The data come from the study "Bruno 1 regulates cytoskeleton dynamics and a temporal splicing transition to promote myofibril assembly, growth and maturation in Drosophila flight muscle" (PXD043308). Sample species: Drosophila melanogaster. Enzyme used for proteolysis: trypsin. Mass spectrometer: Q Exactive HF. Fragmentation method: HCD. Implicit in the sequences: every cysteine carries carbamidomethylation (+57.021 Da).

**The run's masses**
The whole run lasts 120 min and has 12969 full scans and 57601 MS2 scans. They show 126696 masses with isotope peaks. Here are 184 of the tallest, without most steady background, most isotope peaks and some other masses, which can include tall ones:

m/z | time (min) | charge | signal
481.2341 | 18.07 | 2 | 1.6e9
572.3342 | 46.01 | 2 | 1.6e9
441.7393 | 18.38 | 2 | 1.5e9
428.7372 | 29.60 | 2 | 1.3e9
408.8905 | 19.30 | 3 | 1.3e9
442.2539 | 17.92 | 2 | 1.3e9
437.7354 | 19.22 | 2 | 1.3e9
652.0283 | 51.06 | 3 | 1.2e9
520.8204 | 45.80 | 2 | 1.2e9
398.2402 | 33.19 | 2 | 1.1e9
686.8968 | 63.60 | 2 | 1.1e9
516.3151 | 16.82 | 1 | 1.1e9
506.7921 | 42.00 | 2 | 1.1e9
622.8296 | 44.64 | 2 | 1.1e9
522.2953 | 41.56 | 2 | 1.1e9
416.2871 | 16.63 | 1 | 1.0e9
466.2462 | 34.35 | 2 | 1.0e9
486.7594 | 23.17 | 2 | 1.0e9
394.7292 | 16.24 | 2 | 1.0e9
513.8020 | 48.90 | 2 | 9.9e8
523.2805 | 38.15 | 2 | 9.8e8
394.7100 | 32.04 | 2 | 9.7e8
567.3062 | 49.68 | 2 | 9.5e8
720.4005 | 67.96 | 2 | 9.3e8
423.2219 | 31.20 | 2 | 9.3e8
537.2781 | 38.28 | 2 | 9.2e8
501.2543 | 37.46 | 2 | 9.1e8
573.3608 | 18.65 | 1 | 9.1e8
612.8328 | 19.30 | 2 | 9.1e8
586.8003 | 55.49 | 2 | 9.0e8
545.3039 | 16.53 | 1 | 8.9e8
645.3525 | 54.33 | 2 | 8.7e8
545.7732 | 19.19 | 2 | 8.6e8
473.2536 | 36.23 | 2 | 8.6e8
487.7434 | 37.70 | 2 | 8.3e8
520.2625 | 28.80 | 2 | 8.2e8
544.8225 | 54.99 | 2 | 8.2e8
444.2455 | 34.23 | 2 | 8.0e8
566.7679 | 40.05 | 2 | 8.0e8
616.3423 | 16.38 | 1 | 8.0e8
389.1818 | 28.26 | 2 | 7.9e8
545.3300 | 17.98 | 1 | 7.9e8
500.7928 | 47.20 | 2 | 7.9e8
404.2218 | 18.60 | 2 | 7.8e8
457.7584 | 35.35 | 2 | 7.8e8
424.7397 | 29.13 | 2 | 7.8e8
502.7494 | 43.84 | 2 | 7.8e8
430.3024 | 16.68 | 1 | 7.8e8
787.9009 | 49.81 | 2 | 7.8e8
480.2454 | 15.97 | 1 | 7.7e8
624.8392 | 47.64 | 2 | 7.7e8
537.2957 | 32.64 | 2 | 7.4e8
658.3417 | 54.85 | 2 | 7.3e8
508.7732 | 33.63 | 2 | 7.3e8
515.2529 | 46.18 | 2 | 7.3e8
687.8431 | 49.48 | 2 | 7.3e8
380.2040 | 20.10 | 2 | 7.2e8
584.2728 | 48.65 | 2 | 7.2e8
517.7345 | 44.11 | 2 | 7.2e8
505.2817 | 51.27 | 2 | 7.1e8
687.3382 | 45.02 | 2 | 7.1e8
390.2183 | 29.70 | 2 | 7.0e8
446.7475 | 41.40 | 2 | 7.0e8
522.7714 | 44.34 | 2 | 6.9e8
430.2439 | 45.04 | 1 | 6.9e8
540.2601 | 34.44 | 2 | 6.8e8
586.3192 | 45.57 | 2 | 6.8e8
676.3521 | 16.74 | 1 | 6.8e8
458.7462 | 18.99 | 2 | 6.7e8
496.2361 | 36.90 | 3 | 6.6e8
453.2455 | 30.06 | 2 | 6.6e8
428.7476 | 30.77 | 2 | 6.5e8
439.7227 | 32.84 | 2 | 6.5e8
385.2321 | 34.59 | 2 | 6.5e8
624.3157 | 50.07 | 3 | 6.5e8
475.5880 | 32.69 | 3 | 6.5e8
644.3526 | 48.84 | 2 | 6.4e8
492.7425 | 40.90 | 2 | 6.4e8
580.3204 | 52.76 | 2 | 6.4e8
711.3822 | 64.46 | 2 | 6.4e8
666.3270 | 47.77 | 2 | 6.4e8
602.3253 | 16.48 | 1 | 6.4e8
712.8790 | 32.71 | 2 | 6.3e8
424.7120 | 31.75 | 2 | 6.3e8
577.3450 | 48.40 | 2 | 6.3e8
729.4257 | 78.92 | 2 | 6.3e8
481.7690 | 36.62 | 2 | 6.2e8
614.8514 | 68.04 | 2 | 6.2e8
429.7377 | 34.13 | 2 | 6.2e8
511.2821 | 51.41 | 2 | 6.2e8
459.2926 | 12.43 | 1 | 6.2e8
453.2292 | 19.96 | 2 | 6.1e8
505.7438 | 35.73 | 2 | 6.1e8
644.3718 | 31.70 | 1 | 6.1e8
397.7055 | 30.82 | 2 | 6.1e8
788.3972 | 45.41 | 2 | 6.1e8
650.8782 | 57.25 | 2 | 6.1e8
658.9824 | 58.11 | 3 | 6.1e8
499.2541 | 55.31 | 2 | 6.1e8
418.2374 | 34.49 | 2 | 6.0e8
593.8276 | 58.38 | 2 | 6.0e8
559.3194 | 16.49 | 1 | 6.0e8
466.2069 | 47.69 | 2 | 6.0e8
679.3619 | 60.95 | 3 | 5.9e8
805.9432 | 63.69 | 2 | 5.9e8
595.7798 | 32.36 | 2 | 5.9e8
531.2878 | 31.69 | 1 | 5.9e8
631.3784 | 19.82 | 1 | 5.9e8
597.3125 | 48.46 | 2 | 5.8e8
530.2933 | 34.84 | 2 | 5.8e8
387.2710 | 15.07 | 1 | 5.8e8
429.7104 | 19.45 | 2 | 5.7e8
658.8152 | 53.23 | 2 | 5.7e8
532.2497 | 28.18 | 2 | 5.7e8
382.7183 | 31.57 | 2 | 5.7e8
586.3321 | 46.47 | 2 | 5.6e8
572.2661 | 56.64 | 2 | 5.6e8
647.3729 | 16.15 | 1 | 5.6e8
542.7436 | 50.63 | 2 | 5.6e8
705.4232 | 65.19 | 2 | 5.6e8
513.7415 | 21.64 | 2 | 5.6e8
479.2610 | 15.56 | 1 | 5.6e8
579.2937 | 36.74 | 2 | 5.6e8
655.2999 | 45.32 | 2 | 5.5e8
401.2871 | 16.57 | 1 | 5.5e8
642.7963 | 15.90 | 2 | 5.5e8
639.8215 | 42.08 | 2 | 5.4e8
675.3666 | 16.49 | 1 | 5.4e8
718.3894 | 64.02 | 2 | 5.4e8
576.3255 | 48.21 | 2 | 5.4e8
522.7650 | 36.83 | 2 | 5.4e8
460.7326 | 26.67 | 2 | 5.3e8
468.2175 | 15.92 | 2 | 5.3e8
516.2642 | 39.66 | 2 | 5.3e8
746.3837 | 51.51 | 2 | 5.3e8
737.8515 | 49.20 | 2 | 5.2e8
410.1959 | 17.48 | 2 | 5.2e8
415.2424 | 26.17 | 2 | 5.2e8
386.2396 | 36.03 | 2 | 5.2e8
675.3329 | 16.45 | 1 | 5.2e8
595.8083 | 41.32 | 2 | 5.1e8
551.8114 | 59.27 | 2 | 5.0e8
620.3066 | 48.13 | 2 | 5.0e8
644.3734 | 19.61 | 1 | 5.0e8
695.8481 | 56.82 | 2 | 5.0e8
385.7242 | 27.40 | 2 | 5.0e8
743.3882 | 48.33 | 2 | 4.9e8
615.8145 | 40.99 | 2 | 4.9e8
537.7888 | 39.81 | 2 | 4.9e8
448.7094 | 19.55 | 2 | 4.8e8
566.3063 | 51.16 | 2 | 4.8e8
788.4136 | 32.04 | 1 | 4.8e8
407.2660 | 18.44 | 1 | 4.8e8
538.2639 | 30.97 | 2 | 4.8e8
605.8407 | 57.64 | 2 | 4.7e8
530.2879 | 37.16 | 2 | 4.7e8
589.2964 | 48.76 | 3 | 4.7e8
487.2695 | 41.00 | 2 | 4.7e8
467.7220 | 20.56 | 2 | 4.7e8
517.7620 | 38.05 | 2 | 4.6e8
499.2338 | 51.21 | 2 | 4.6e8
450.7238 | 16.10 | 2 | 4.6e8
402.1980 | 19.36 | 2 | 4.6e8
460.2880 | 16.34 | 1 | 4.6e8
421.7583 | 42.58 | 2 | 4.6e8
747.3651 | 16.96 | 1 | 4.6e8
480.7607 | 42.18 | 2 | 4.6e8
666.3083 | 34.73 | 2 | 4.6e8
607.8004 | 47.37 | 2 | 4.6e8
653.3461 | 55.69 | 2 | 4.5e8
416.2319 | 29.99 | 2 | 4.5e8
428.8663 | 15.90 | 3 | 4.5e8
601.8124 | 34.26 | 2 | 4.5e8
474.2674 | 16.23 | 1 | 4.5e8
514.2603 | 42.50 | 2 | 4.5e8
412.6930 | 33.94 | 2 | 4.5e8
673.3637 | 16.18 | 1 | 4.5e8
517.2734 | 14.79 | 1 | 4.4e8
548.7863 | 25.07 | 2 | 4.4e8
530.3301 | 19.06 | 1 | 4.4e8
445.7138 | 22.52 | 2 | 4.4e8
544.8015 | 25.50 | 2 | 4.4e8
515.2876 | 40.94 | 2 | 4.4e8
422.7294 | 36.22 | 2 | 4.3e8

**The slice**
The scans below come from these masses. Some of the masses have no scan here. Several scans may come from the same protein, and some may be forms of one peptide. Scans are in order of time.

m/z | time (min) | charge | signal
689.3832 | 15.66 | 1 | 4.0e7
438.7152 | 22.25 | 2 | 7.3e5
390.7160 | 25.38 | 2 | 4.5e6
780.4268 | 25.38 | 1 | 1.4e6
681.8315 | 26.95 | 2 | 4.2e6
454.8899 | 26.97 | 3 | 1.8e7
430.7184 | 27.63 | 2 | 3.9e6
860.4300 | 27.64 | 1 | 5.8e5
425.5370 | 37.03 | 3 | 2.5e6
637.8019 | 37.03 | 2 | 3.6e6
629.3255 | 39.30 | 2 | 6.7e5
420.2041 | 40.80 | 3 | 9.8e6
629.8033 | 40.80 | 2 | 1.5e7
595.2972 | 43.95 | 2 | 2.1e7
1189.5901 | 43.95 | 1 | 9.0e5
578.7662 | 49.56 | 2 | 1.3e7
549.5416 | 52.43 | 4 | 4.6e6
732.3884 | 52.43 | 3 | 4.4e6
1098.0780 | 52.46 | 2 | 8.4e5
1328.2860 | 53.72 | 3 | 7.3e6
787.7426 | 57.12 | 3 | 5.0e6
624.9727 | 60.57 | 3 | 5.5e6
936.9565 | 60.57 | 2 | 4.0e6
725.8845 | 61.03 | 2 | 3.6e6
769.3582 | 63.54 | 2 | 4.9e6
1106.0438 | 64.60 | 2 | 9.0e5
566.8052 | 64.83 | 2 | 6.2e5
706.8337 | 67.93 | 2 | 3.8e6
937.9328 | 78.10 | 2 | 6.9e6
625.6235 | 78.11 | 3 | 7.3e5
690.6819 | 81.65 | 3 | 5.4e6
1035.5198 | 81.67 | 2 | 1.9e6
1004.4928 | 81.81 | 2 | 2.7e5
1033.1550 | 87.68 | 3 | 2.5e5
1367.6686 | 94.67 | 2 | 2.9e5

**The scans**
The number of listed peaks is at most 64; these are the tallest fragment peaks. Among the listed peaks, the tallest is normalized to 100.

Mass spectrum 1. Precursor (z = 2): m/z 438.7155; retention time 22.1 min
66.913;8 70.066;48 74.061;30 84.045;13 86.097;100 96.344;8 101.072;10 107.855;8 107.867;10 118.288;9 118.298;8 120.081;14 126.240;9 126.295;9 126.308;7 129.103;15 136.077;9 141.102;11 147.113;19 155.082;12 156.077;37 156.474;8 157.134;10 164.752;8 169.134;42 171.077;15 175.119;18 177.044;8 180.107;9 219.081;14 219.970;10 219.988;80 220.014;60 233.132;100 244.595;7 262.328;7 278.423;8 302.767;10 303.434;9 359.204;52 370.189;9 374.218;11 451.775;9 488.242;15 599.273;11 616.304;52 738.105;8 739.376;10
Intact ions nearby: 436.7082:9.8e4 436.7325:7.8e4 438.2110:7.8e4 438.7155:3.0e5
Suggested sequence: M[+15.9949]IQEPSR (confidence 95%)
Assigned peaks: 86.097 -> Imm-L/I, 233.132 -> a2, 616.304 -> y5, 359.204 -> y3, 70.066 -> Imm-P, 175.119 -> y1, 488.242 -> y4, 84.045 -> Imm-E-H2O, 599.273 -> y5-NH3, 101.072 -> Imm-Q

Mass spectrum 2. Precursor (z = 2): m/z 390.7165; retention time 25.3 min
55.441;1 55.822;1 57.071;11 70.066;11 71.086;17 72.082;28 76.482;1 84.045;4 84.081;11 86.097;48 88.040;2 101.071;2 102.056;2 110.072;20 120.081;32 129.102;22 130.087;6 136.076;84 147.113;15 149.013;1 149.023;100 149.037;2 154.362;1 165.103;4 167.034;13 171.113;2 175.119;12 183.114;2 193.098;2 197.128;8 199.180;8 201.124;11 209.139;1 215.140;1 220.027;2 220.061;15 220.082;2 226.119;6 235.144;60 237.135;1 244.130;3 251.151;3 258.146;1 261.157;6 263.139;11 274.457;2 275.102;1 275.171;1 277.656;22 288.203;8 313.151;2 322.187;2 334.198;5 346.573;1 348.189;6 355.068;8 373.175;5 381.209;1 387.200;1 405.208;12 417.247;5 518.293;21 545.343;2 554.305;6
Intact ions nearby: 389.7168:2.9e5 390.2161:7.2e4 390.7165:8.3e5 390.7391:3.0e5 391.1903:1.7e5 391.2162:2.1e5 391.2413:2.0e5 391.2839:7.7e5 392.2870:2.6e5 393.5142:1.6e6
Suggested sequence: YVLGSNK (confidence 98%)
Assigned peaks: 136.076 -> Imm-Y, 235.144 -> a2, 86.097 -> Imm-L/I, 72.082 -> Imm-V, 129.102 -> y1-H2O, 518.293 -> y5, 147.113 -> y1, 405.208 -> y4, 84.081 -> Imm-K-NH3, 263.139 -> b2, 261.157 -> y2, 348.189 -> y3, 130.087 -> y1-NH3, 244.130 -> y2-NH3, 171.113 -> int(LG), 258.146 -> int(LGS), 387.200 -> y4-H2O

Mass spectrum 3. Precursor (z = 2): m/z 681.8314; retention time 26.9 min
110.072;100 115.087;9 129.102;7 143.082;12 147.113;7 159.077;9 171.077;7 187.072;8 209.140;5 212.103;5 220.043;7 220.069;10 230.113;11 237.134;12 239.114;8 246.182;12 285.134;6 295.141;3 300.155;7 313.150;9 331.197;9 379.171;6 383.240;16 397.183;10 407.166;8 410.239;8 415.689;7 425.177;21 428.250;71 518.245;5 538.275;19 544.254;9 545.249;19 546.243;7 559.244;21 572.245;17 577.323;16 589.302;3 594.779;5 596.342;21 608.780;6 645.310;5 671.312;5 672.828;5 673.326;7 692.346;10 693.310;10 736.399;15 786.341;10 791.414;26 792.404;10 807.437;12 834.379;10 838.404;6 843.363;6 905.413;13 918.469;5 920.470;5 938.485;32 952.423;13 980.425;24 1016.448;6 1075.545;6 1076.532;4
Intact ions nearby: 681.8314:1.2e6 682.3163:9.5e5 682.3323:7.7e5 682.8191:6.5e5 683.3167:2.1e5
Suggested sequence: DATHFVDGHHVK (confidence 99%)
Assigned peaks: 110.072 -> Imm-H, 938.485 -> y8, 791.414 -> y7, 980.425 -> b9, 425.177 -> b4, 559.244 -> b10^2, 538.275 -> y9^2, 572.245 -> b5, 383.240 -> y3, 577.323 -> y5, 952.423 -> a9, 246.182 -> y2, 237.134 -> int(HV), 692.346 -> y6, 786.341 -> b7, 397.183 -> a4, 544.254 -> a5, 159.077 -> a2, 407.166 -> b4-H2O, 187.072 -> b2, 239.114 -> int(TH), 147.113 -> y1, 129.102 -> y1-H2O, 673.326 -> prec-NH3^2, 1075.545 -> y9, 608.780 -> b11^2, 285.134 -> int(HF), 843.363 -> b8, 209.140 -> int(HV-CO), 671.312 -> b6, 672.828 -> prec-H2O^2, 920.470 -> y8-H2O

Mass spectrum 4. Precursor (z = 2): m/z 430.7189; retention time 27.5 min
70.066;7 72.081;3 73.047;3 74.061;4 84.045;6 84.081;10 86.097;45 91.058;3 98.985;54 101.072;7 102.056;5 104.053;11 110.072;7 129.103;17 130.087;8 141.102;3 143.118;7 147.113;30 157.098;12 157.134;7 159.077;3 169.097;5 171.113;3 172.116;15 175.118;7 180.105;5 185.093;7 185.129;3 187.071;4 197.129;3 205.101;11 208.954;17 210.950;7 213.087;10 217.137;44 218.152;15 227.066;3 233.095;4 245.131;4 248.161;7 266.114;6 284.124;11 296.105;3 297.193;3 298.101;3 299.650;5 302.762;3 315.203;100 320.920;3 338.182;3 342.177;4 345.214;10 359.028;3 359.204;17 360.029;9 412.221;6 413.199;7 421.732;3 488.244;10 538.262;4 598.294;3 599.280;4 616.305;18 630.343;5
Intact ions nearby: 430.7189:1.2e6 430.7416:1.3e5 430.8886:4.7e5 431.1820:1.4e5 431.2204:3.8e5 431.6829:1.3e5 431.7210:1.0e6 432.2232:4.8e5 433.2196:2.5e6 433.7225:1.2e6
Compared with scan 1, this peptide measures about 15.99 Da lighter. Recurring here: that scan's y1, y3, y4 and y5.
Suggested sequence: MIQEPSR (confidence 95%)
Assigned peaks: 86.097 -> Imm-L/I, 217.137 -> a2, 616.305 -> y5, 359.204 -> y3, 104.053 -> Imm-M, 488.244 -> y4, 101.072 -> Imm-Q, 175.118 -> y1, 70.066 -> Imm-P, 84.045 -> Imm-E-H2O, 102.056 -> Imm-E, 299.650 -> y5-H2O^2, 245.131 -> b2, 599.280 -> b5, 342.177 -> y3-NH3, 598.294 -> y5-H2O

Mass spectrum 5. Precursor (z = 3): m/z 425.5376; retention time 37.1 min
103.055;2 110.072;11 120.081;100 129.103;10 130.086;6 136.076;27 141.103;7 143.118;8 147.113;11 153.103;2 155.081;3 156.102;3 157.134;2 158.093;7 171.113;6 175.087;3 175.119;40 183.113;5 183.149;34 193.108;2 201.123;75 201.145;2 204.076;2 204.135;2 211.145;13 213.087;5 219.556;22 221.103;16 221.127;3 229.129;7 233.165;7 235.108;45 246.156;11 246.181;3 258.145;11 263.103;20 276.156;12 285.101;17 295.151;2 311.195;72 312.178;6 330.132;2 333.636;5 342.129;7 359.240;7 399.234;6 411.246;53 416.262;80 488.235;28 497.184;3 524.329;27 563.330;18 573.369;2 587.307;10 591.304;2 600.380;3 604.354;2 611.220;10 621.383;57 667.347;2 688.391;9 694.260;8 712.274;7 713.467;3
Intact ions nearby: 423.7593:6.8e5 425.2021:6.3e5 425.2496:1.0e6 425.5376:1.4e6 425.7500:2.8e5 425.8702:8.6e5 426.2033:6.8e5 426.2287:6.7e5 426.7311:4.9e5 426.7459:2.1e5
Suggested sequence: M[+15.9949]HPDNTFGLAR (confidence 99%)
Assigned peaks: 120.081 -> Imm-F, 416.262 -> y4, 175.119 -> y1, 563.330 -> y5, 285.101 -> b2, 221.103 -> b2-CH4SO, 246.156 -> y2, 110.072 -> Imm-H, 611.220 -> b5, 694.260 -> b6-H2O, 229.129 -> y2-NH3, 158.093 -> y1-NH3, 712.274 -> b6, 359.240 -> y3, 399.234 -> y4-NH3, 497.184 -> b4

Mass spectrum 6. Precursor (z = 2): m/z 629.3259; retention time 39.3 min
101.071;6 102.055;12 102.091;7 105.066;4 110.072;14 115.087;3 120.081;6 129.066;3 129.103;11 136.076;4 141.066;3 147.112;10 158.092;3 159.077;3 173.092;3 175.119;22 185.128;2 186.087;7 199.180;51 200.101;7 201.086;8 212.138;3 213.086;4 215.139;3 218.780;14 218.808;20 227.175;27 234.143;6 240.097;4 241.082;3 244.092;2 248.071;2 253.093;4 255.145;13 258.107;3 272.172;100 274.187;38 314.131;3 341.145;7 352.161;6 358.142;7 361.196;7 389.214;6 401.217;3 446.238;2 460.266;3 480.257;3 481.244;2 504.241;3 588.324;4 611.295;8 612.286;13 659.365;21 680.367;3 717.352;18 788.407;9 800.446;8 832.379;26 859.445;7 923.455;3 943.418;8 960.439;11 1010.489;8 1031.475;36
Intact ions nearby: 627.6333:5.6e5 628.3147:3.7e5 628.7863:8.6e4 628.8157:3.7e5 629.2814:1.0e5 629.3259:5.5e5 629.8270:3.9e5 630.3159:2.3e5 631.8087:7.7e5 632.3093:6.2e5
Suggested sequence: IIAQN[+0.9840]NVDDVR (confidence 98%)
Assigned peaks: 199.180 -> a2, 274.187 -> y2, 1031.475 -> y9, 227.175 -> b2, 832.379 -> y7, 175.119 -> y1, 717.352 -> y6, 960.439 -> y8, 943.418 -> y8-NH3, 101.071 -> Imm-Q, 389.214 -> y3, 504.241 -> y4, 158.092 -> y1-NH3

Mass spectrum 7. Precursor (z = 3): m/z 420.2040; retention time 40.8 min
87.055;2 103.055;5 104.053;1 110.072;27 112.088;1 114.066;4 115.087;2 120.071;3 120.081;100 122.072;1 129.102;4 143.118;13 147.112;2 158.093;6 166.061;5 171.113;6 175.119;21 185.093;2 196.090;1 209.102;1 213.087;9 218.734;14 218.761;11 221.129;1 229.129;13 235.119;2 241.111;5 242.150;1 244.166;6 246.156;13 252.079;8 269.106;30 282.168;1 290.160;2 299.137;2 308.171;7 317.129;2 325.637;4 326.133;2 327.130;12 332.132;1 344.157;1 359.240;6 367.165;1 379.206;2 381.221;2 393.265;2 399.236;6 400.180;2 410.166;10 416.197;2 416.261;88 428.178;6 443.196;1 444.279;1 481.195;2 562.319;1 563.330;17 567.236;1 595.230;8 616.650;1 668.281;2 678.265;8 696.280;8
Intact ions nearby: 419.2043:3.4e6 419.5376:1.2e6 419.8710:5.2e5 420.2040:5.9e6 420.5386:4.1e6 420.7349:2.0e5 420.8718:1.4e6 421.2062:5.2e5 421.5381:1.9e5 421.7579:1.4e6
Compared with scan 5, this peptide measures about 16.00 Da lighter. The peaks in common include that scan's y1, y2, y3, y4 and y5. Shifted by that mass: scan 5's b2 to 269.106, b5 to 595.230, b6 to 696.280.
Suggested sequence: MHPDNTFGLAR (confidence 99%)
Assigned peaks: 120.081 -> Imm-F, 416.261 -> y4, 269.106 -> b2, 110.072 -> Imm-H, 175.119 -> y1, 563.330 -> y5, 246.156 -> y2, 143.118 -> int(GL-CO), 229.129 -> y2-NH3, 327.130 -> int(PDN), 213.087 -> int(PD), 696.280 -> b6, 678.265 -> b6-H2O, 595.230 -> b5, 158.093 -> y1-NH3, 359.240 -> y3, 171.113 -> int(GL), 428.178 -> int(PDNT), 399.236 -> y4-NH3, 241.111 -> a2, 235.119 -> int(HP), 87.055 -> Imm-N, 185.093 -> int(PD-CO), 668.281 -> a6, 567.236 -> a5, 242.150 -> int(GLA), 282.168 -> y5^2, 112.088 -> Imm-R-NH3, 104.053 -> Imm-M

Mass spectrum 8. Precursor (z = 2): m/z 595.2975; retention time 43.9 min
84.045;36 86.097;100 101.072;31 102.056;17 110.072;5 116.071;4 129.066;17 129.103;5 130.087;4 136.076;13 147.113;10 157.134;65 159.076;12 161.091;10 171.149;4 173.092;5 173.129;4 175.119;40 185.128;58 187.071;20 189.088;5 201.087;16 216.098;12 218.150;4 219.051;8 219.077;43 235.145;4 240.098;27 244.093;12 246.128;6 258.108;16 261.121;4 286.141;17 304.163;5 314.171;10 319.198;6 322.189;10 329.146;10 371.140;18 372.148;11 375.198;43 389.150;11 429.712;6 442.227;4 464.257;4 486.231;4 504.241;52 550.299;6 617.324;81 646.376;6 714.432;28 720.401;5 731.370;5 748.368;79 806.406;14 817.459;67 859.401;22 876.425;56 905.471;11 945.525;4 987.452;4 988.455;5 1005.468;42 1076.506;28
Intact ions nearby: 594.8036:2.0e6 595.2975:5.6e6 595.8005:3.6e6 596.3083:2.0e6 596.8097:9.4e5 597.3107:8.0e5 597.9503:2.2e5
Suggested sequence: LAEQMLEAER (confidence 99%)
Assigned peaks: 86.097 -> Imm-L/I, 617.324 -> y5, 748.368 -> y6, 157.134 -> a2, 185.128 -> b2, 876.425 -> y7, 504.241 -> y4, 375.198 -> y3, 1005.468 -> y8, 175.119 -> y1, 84.045 -> Imm-E-H2O, 101.072 -> Imm-Q, 1076.506 -> y9, 240.098 -> int(EQ-H2O), 859.401 -> y7-NH3, 371.140 -> int(EQM-H2O), 102.056 -> Imm-E, 258.108 -> int(EQ), 201.087 -> int(AE), 389.150 -> int(EQM), 329.146 -> int(AEQ), 314.171 -> b3, 429.712 -> y7-H2O^2, 173.092 -> int(AE-CO), 304.163 -> y2, 988.455 -> y8-H2O 13C, 987.452 -> y8-H2O, 442.227 -> b4, 486.231 -> y4-H2O
Probably co-isolated: NEQPAVVEFR (2+), giving 244.093 -> b2, 322.189 -> y2, 372.148 -> b3, 550.299 -> y4, 720.401 -> y6, 817.459 -> y7

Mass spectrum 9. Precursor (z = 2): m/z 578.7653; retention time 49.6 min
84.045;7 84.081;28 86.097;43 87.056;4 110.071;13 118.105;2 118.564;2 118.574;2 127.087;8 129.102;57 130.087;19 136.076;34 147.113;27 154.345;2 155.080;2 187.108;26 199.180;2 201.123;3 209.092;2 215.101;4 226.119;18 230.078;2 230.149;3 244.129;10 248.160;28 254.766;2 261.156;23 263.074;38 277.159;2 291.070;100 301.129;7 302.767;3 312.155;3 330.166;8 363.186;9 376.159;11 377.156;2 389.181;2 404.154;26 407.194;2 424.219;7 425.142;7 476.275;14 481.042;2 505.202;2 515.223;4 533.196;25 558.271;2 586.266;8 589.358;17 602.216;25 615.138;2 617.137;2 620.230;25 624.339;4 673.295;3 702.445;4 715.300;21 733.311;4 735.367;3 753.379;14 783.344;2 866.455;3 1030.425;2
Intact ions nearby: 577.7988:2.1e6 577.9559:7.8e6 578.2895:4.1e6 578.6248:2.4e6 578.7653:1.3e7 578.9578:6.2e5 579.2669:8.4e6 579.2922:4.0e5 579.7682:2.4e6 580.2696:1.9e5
Suggested sequence: KDNDYPYGGK (confidence 40%); or none of these (confidence 60%)
Assigned peaks: 129.102 -> y1-H2O, 136.076 -> Imm-Y, 84.081 -> Imm-K-NH3, 147.113 -> y1, 187.108 -> y2-NH3, 261.156 -> y3, 715.300 -> b6-H2O, 130.087 -> y1-NH3, 226.119 -> b2-H2O, 244.129 -> b2, 424.219 -> y4, 87.056 -> Imm-N, 733.311 -> b6, 407.194 -> y4-NH3
Probably co-isolated: DVYHASQNDLILDTK (3+), giving 215.101 -> b2, 248.160 -> y2, 363.186 -> y3, 476.275 -> y4, 515.223 -> b4, 586.266 -> b5, 589.358 -> y5, 673.295 -> b6, 1030.425 -> b9

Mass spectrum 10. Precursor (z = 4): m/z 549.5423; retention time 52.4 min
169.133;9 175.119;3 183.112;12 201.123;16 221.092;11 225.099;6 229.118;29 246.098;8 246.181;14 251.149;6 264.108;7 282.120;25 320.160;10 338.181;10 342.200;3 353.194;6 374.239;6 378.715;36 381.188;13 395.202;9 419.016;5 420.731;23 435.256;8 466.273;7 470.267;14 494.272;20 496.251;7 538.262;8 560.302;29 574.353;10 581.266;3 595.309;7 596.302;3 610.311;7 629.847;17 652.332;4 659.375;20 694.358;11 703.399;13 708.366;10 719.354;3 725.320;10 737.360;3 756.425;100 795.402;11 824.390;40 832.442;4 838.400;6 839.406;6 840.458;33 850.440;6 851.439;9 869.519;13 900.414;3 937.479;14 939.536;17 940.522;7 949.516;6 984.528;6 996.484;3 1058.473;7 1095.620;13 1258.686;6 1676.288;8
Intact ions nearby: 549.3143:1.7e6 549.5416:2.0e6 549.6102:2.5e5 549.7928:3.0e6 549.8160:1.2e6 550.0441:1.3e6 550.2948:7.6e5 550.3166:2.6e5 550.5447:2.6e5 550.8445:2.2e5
Suggested sequence: VGSHITGGDLYGVVHENTLVK (confidence 99%)
Assigned peaks: 824.390 -> b9, 840.458 -> y7, 282.120 -> int(GSH), 420.731 -> y7^2, 494.272 -> b5, 939.536 -> y8, 629.847 -> y11^2, 246.181 -> y2, 937.479 -> b10, 470.267 -> y8^2, 381.188 -> b4, 703.399 -> y6, 1095.620 -> y10, 320.160 -> int(YGV), 338.181 -> int(SHI), 574.353 -> y5, 851.439 -> y16^2, 395.202 -> int(GSHI), 595.309 -> b6, 264.108 -> int(GSH-H2O), 353.194 -> a4, 1258.686 -> y11, 652.332 -> b7
Probably co-isolated: LDLPVGENLK (2+), giving 229.118 -> b2, 342.200 -> b3, 374.239 -> y3, 560.302 -> y5, 659.375 -> y6, 756.425 -> y7

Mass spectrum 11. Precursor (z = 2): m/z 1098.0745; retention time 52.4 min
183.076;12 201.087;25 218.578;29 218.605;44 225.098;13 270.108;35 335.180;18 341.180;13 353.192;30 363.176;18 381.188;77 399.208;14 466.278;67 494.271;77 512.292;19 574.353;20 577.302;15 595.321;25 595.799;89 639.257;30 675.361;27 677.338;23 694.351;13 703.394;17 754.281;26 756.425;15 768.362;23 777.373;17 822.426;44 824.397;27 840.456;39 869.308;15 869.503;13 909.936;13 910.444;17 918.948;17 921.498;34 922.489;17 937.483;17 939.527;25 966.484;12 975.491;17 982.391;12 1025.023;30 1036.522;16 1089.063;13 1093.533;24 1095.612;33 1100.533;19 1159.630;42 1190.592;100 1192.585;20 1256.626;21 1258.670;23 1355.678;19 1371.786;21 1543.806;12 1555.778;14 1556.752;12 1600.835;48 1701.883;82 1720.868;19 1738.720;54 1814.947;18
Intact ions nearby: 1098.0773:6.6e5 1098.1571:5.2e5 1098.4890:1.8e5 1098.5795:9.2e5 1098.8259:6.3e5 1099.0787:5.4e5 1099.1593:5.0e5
Same neutral mass as scan 10, in a different charge state and at about the same time. The peaks in common include scan 10's b9, b10, y5, y6, y7, y8, y10 and y11.
Suggested sequence: VGSHITGGDLYGVVHENTLVK (confidence 99%)
Assigned peaks: 1701.883 -> y16, 381.188 -> b4, 494.271 -> b5, 466.278 -> a5, 1600.835 -> y15, 840.456 -> y7, 1095.612 -> y10, 353.192 -> a4, 1025.023 -> b20^2, 824.397 -> b9, 939.527 -> y8, 595.321 -> b6, 1258.670 -> y11, 1371.786 -> y12, 1256.626 -> b13, 574.353 -> y5, 1100.533 -> b11, 1355.678 -> b14, 1814.947 -> y17, 363.176 -> b4-H2O, 937.483 -> b10, 703.394 -> y6, 910.444 -> b18-NH3^2, 975.491 -> b19^2, 922.489 -> y8-NH3, 918.948 -> b18^2, 577.302 -> b6-H2O, 909.936 -> b18-H2O^2, 1089.063 -> prec-H2O^2, 225.098 -> int(SH), 1543.806 -> y14, 966.484 -> b19-H2O^2

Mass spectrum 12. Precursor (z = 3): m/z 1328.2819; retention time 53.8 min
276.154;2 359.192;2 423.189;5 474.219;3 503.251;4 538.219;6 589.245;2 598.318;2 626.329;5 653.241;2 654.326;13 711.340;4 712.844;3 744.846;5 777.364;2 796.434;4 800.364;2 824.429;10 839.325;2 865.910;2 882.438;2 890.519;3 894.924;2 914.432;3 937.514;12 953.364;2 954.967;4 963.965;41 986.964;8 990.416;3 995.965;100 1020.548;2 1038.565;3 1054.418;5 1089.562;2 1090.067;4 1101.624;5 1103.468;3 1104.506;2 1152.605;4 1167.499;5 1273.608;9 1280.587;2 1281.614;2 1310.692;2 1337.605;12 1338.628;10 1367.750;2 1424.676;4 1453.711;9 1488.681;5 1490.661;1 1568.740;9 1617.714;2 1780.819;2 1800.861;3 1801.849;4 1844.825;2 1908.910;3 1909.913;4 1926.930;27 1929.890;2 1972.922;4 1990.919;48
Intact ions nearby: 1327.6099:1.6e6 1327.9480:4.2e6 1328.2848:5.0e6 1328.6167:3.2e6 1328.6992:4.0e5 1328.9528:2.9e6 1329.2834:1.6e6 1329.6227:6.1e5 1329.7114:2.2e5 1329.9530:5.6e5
Suggested sequence: unknown

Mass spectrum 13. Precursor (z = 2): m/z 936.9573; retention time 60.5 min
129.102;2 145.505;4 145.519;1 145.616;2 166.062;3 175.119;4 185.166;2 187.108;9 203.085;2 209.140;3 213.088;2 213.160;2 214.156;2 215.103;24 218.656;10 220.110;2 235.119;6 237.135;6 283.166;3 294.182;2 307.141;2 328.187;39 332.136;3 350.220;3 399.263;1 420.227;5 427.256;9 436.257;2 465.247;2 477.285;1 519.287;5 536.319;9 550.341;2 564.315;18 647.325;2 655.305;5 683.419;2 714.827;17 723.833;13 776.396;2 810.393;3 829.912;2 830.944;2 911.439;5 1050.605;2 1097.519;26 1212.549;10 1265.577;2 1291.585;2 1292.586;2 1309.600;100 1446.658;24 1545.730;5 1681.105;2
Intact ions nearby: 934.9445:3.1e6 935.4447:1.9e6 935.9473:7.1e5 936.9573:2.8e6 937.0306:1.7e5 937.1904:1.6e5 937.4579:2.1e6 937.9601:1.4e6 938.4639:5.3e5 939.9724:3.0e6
Suggested sequence: DVLVHPDWTYQTGWR (confidence 99%)
Assigned peaks: 1309.600 -> y10, 328.187 -> b3, 1097.519 -> y8, 1446.658 -> y11, 215.103 -> b2, 564.315 -> b5, 714.827 -> y11-H2O^2, 723.833 -> y11^2, 1212.549 -> y9, 427.256 -> b4, 187.108 -> a2, 536.319 -> a5, 237.135 -> int(VH), 235.119 -> int(HP), 911.439 -> y7, 655.305 -> y10^2, 1545.730 -> y12, 175.119 -> y1, 209.140 -> int(VH-CO), 810.393 -> y6, 350.220 -> int(LVH), 647.325 -> y5, 1292.586 -> y10-H2O 13C, 185.166 -> int(VL-CO), 213.160 -> int(VL), 776.396 -> b7, 829.912 -> y13^2, 213.088 -> int(PD), 1291.585 -> y10-H2O, 399.263 -> a4

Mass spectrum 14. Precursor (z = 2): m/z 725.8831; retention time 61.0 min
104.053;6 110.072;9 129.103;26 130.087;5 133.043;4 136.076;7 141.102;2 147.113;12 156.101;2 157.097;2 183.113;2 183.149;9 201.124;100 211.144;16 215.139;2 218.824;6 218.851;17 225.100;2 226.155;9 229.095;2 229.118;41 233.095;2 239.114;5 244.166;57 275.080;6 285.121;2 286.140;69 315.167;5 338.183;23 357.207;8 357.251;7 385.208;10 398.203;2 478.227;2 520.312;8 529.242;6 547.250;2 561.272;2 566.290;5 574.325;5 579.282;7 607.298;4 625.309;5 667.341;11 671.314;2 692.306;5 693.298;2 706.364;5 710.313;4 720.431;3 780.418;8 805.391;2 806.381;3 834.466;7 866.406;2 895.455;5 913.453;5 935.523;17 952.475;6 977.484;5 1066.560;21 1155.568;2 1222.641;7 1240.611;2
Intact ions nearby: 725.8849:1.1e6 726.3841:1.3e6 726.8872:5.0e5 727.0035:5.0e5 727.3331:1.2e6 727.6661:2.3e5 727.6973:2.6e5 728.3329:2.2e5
Suggested sequence: DIGVMTNSIYIPK (confidence 99%)
Assigned peaks: 201.124 -> a2, 286.140 -> b3, 244.166 -> y2, 229.118 -> b2, 129.103 -> y1-H2O, 1066.560 -> y9, 935.523 -> y8, 211.144 -> int(IP), 147.113 -> y1, 385.208 -> b4, 183.149 -> int(IP-CO), 226.155 -> y2-H2O, 520.312 -> y4, 834.466 -> y7, 136.076 -> Imm-Y, 1222.641 -> y11, 357.251 -> y3, 104.053 -> Imm-M, 130.087 -> y1-NH3, 913.453 -> b9-H2O, 315.167 -> int(NSI), 720.431 -> y6, 157.097 -> int(GV), 478.227 -> int(NSIY), 233.095 -> int(MT)

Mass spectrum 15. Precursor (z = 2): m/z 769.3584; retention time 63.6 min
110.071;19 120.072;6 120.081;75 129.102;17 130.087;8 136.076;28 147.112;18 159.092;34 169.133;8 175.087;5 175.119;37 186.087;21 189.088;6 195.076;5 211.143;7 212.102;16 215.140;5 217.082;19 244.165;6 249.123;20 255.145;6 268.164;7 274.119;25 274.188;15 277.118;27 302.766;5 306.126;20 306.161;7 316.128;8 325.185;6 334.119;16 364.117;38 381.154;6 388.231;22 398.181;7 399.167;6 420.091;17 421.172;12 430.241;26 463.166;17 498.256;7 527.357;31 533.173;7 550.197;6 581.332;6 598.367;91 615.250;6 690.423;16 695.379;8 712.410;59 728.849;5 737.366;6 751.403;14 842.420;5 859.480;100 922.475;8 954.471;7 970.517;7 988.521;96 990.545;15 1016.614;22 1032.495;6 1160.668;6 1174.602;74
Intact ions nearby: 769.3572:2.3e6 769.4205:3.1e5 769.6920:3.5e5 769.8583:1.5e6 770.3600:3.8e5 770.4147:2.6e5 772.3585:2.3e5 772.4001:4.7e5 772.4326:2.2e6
Suggested sequence: SEM[+15.9949]WEFNPLNVR (confidence 99%)
Assigned peaks: 859.480 -> y7, 988.521 -> y8, 598.367 -> y5, 120.081 -> Imm-F, 1174.602 -> y9, 712.410 -> y6, 364.117 -> b3, 175.119 -> y1, 159.092 -> Imm-W, 277.118 -> int(EF), 430.241 -> y7^2, 388.231 -> y3, 306.126 -> int(M[+15.9949]W-CO), 249.123 -> int(EF-CO), 217.082 -> b2, 463.166 -> int(EM[+15.9949]W), 212.102 -> int(NP), 334.119 -> int(M[+15.9949]W), 274.188 -> y2, 695.379 -> y6-NH3, 316.128 -> int(WE), 211.143 -> int(PL), 970.517 -> y8-H2O, 550.197 -> b4, 189.088 -> a2, 325.185 -> int(NPL)

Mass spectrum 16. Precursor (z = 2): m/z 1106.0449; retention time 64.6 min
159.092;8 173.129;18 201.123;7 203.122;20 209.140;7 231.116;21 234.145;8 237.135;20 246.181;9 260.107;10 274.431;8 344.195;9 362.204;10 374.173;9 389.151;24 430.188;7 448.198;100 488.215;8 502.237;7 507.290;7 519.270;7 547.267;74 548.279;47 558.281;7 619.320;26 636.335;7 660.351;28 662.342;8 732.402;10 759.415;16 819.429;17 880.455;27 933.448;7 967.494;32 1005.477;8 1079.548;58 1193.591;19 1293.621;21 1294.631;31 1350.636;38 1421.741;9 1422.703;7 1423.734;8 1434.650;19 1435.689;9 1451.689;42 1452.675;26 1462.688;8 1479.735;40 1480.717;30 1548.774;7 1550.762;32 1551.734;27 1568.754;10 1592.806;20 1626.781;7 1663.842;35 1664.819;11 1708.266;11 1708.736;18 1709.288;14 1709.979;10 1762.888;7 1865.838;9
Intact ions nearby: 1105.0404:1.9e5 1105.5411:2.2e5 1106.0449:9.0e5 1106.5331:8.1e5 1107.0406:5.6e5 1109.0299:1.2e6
Suggested sequence: YFHVIVTGPNDSPFEGGVFK as its M+1 isotope (confidence 98%)
Assigned peaks: 448.198 -> b3, 547.267 -> b4, 1451.689 -> y14, 1350.636 -> y13, 1663.842 -> y16, 1550.762 -> y15, 967.494 -> y9, 1294.631 -> y12 13C, 660.351 -> b5, 880.455 -> y8, 619.320 -> y6-NH3, 1293.621 -> y12, 237.135 -> int(HV), 1434.650 -> y14-NH3, 173.129 -> int(VT-CO), 759.415 -> b6, 374.173 -> int(PFE), 488.215 -> int(PFEGG), 201.123 -> int(VT), 1762.888 -> y17, 636.335 -> y6, 209.140 -> int(HV-CO), 507.290 -> y5, 430.188 -> b3-H2O, 519.270 -> a4

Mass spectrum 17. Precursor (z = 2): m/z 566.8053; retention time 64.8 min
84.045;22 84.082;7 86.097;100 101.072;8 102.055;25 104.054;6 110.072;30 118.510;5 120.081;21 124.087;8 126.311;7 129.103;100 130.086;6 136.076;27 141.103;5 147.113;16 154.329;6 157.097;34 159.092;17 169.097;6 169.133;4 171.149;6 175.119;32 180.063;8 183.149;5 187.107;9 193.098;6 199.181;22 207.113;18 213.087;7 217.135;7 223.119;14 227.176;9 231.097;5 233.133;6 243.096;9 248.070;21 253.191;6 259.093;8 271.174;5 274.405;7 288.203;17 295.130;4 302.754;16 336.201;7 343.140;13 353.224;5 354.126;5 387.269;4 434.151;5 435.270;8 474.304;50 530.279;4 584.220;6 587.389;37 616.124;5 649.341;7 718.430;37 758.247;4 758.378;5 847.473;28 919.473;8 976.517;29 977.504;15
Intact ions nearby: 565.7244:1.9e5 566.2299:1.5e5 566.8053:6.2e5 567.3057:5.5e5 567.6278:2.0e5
Suggested sequence: GVEEMLSVLR (confidence 99%)
Assigned peaks: 129.103 -> a2, 86.097 -> Imm-L/I, 474.304 -> y4, 718.430 -> y6, 587.389 -> y5, 157.097 -> b2, 175.119 -> y1, 976.517 -> y8, 847.473 -> y7, 102.055 -> Imm-E, 84.045 -> Imm-E-H2O, 288.203 -> y2, 187.107 -> int(SV), 259.093 -> int(EE), 104.054 -> Imm-M, 169.097 -> int(SV-H2O), 271.174 -> y2-NH3, 231.097 -> int(EE-CO), 387.269 -> y3

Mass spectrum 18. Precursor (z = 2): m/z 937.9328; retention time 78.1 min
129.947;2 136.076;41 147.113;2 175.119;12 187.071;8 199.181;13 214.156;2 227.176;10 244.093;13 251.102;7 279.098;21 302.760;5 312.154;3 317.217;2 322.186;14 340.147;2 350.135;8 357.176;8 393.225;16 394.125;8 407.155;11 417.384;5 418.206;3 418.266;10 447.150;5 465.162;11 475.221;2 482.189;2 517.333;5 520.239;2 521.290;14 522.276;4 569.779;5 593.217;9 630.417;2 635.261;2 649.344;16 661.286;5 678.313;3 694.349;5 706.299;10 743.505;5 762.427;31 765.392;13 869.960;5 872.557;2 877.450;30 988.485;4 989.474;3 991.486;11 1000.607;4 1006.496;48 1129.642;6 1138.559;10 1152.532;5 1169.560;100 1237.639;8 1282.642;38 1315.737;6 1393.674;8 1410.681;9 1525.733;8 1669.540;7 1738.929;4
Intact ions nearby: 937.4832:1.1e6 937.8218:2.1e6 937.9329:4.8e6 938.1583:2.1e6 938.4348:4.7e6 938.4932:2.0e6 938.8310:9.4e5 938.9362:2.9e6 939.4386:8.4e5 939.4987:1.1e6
Suggested sequence: ADYDQLYEDLQQAFR (confidence 99%)
Assigned peaks: 1169.560 -> y9, 1006.496 -> y8, 136.076 -> Imm-Y, 1282.642 -> y10, 762.427 -> y6, 877.450 -> y7, 279.098 -> int(DY), 649.344 -> y5, 393.225 -> y3, 322.186 -> y2, 521.290 -> y4, 244.093 -> int(DQ), 175.119 -> y1, 465.162 -> b4, 407.155 -> int(YDQ), 706.299 -> b6, 593.217 -> b5, 357.176 -> int(DQL), 394.125 -> int(DYD), 1525.733 -> y12, 1393.674 -> y11-NH3, 350.135 -> b3, 187.071 -> b2, 251.102 -> int(DY-CO), 447.150 -> b4-H2O, 1152.532 -> y9-NH3, 988.485 -> y8-H2O, 989.474 -> y8-NH3, 678.313 -> a6, 520.239 -> int(YDQL)
Probably co-isolated: TAAIHAEAPEFVQMSVEQEILVTGIK (3+), giving 147.113 -> y1, 317.217 -> y3, 418.266 -> y4, 517.333 -> y5, 630.417 -> y6, 694.349 -> b7, 743.505 -> y7, 765.392 -> b8, 991.486 -> b10, 1000.607 -> y9, 1129.642 -> y10, 1138.559 -> b11

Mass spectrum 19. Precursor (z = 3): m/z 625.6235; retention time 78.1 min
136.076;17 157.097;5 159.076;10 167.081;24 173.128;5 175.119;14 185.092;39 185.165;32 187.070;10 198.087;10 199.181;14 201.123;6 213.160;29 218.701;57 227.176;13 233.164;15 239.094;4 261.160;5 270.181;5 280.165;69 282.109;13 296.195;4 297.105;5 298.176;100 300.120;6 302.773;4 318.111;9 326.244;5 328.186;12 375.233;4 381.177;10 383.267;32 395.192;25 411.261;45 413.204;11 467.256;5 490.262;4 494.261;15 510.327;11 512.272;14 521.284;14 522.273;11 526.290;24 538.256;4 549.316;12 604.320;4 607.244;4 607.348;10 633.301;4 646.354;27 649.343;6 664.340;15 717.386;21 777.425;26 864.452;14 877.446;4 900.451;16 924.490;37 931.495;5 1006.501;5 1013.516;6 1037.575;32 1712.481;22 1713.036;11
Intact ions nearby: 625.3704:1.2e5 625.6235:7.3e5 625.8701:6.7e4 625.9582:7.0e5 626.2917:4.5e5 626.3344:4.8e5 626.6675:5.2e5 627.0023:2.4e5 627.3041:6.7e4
The same neutral mass as scan 18, in a different charge state and at about the same time. Shared peaks include that scan's b2, y1, y4, y5, y7 and y8.
Suggested sequence: ADYDQLYEDLQQAFR (confidence 90%)
Assigned peaks: 136.076 -> Imm-Y, 175.119 -> y1, 521.284 -> y4, 187.070 -> b2, 159.076 -> a2, 649.343 -> y5, 1006.501 -> y8, 877.446 -> y7, 633.301 -> y10-NH3^2
Probably co-isolated: LPGISETAMIFAGVDVTR (3+), giving 375.233 -> y3, 490.262 -> y4, 646.354 -> y6, 717.386 -> y7, 864.452 -> y8, 900.451 -> b9

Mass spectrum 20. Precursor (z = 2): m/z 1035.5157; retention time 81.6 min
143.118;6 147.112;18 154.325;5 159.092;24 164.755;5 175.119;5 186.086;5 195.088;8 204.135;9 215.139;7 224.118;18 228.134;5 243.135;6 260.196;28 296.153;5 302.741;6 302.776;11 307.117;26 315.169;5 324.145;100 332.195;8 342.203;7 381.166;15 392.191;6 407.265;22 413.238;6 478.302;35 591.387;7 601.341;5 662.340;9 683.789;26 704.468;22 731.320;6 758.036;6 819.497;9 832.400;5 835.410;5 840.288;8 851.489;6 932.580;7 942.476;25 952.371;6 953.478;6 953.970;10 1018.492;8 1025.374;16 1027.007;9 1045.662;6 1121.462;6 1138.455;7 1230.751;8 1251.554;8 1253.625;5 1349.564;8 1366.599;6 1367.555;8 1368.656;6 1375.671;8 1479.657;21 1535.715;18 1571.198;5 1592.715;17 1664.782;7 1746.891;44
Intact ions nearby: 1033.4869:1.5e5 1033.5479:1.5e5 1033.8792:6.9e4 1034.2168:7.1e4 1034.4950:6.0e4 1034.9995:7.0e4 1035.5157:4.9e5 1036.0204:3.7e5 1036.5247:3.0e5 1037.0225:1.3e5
Suggested sequence: WHGNDDDGQLLDLIAFLK (confidence 99%)
Assigned peaks: 324.145 -> b2, 1746.891 -> y16, 478.302 -> y4, 260.196 -> y2, 683.789 -> b12^2, 942.476 -> y17^2, 159.092 -> Imm-W, 407.265 -> y3, 704.468 -> y6, 1479.657 -> b13, 147.112 -> y1, 1592.715 -> b14, 1025.374 -> b9, 381.166 -> b3, 819.497 -> y7, 1027.007 -> prec-NH3^2, 195.088 -> int(HG), 1230.751 -> y11, 1251.554 -> b11, 840.288 -> b7, 332.195 -> int(IAF), 1138.455 -> b10, 932.580 -> y8, 591.387 -> y5, 342.203 -> int(LLD), 1045.662 -> y9, 731.320 -> b13-H2O^2, 413.238 -> int(DLIA), 296.153 -> a2, 832.400 -> b15^2, 186.086 -> int(GQ)

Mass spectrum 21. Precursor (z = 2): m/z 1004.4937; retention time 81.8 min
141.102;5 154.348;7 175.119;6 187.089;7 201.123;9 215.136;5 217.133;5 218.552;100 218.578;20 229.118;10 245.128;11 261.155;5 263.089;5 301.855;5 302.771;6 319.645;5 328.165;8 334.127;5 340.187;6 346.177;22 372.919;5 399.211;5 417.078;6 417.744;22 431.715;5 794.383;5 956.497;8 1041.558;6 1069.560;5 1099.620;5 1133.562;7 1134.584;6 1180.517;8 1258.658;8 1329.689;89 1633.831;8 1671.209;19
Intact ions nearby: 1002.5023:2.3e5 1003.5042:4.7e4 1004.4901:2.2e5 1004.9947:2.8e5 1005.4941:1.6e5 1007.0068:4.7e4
Suggested sequence: MMAPFTPYLTEYIFQR (confidence 90%)
Assigned peaks: 1329.689 -> y10, 346.177 -> int(PFT), 328.165 -> int(PFT-H2O), 956.497 -> y7, 175.119 -> y1, 1069.560 -> y8, 334.127 -> b3, 263.089 -> b2

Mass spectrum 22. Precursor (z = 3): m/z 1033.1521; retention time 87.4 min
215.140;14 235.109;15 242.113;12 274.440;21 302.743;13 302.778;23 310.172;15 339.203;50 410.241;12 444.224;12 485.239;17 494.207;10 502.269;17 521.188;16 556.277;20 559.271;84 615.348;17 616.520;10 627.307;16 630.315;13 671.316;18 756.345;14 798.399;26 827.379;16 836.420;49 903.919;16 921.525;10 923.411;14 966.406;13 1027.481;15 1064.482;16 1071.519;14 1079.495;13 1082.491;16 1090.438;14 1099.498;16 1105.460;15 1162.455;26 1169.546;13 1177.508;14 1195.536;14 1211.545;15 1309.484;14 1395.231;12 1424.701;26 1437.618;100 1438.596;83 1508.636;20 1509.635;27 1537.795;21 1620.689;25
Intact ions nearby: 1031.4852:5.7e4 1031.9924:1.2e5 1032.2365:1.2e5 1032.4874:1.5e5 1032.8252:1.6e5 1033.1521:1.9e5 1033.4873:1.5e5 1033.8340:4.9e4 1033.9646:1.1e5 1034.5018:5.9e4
Suggested sequence: none found

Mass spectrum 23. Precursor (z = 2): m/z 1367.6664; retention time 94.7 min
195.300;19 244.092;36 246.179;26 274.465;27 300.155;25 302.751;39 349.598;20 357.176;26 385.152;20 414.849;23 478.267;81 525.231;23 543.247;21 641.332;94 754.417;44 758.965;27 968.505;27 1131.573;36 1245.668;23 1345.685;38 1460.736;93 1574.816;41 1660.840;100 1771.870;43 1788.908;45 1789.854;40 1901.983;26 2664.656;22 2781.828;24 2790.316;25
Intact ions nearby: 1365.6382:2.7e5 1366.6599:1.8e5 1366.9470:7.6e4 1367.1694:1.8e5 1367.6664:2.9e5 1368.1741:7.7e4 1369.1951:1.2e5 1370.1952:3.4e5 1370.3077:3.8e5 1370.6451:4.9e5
Suggested sequence: GELGADQCIQSLDTLYDVLYTMVK as its M+2 isotope (confidence 98%)
Assigned peaks: 1660.840 -> y14, 641.332 -> y5, 1460.736 -> y12, 478.267 -> y4, 1788.908 -> y15, 754.417 -> y6, 1771.870 -> y15-NH3, 1345.685 -> y11, 1131.573 -> y9, 244.092 -> int(DQ), 968.505 -> y8, 357.176 -> b4, 246.179 -> y2, 1901.983 -> y16, 300.155 -> b3, 525.231 -> b6-H2O, 543.247 -> b6

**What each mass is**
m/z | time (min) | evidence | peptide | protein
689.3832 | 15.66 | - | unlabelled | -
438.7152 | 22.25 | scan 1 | M[+15.9949]IQEPSR | ttm50
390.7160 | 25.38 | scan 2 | YVLGSNK | Mitochondrial 2-oxoglutarate/malate carrier protein (Q9VAJ9)
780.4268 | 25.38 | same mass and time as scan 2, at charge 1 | YVLGSNK | Mitochondrial 2-oxoglutarate/malate carrier protein (Q9VAJ9)
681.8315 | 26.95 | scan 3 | DATHFVDGHHVK | ttm50
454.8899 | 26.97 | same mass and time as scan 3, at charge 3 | DATHFVDGHHVK | ttm50
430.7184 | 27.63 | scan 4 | MIQEPSR | ttm50
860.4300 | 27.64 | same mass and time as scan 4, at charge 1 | MIQEPSR | ttm50
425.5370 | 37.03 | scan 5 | M[+15.9949]HPDNTFGLAR | ttm50
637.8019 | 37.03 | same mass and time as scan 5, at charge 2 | M[+15.9949]HPDNTFGLAR | ttm50
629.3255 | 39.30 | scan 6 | IIAQN[+0.9840]NVDDVR | ttm50
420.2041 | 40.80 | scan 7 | MHPDNTFGLAR | ttm50
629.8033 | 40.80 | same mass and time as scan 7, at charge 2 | MHPDNTFGLAR | ttm50
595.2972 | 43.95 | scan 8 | LAEQMLEAER | ttm50
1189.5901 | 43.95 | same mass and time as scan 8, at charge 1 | LAEQMLEAER | ttm50
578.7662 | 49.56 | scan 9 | KDNDYPYGGK (only a guess) | Uncharacterized protein (Q7KV35), if the peptide is right
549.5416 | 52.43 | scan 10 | VGSHITGGDLYGVVHENTLVK | Vha68-1
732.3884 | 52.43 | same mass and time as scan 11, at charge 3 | VGSHITGGDLYGVVHENTLVK | Vha68-1
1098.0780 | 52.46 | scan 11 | VGSHITGGDLYGVVHENTLVK | Vha68-1
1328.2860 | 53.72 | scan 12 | unlabelled | -
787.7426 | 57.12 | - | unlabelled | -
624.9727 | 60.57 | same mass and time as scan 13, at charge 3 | DVLVHPDWTYQTGWR | ttm50 (or a close relative)
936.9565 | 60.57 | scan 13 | DVLVHPDWTYQTGWR | ttm50 (or a close relative)
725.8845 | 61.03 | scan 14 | DIGVMTNSIYIPK | Vha68-1
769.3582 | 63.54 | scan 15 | SEM[+15.9949]WEFNPLNVR | Vha68-1
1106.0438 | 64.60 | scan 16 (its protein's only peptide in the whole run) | YFHVIVTGPNDSPFEGGVFK as its M+1 isotope | ben (rests on one peptide)
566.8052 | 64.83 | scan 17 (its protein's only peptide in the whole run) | GVEEMLSVLR | (S)-2-hydroxy-acid oxidase (A1Z8D2) (rests on one peptide)
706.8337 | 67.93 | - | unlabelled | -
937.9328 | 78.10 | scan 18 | ADYDQLYEDLQQAFR | Vha68-1
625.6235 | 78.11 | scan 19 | ADYDQLYEDLQQAFR | Vha68-1
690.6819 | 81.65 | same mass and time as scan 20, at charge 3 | WHGNDDDGQLLDLIAFLK | ttm50
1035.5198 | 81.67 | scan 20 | WHGNDDDGQLLDLIAFLK | ttm50
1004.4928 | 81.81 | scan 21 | MMAPFTPYLTEYIFQR | IleRS
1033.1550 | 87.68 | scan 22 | unlabelled | -
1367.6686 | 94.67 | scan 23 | GELGADQCIQSLDTLYDVLYTMVK as its M+2 isotope | IleRS

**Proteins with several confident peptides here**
- Scans 1, 3, 4, 5, 6, 7, 8, 13 and 20: 7 peptides of Mitochondrial import inner membrane translocase subunit TIM50-C (ttm50, Q9W4V8). These scans cover residues 206-212, 237-251, 302-313, 337-376 and 399-408 of its 428 residues. 1 of the peptides could also come from a close relative.
- Scans 10, 11, 14, 15, 18 and 19: 4 peptides of V-type proton ATPase catalytic subunit A isoform 1 (Vha68-1, P48602). These scans cover residues 106-118, 128-160 and 596-610 of its 614 residues.
- Scans 21 and 23: 2 peptides of Isoleucine--tRNA ligase, cytoplasmic (IleRS, Q8MSW0). These scans cover residues 760-799 of its 1229 residues.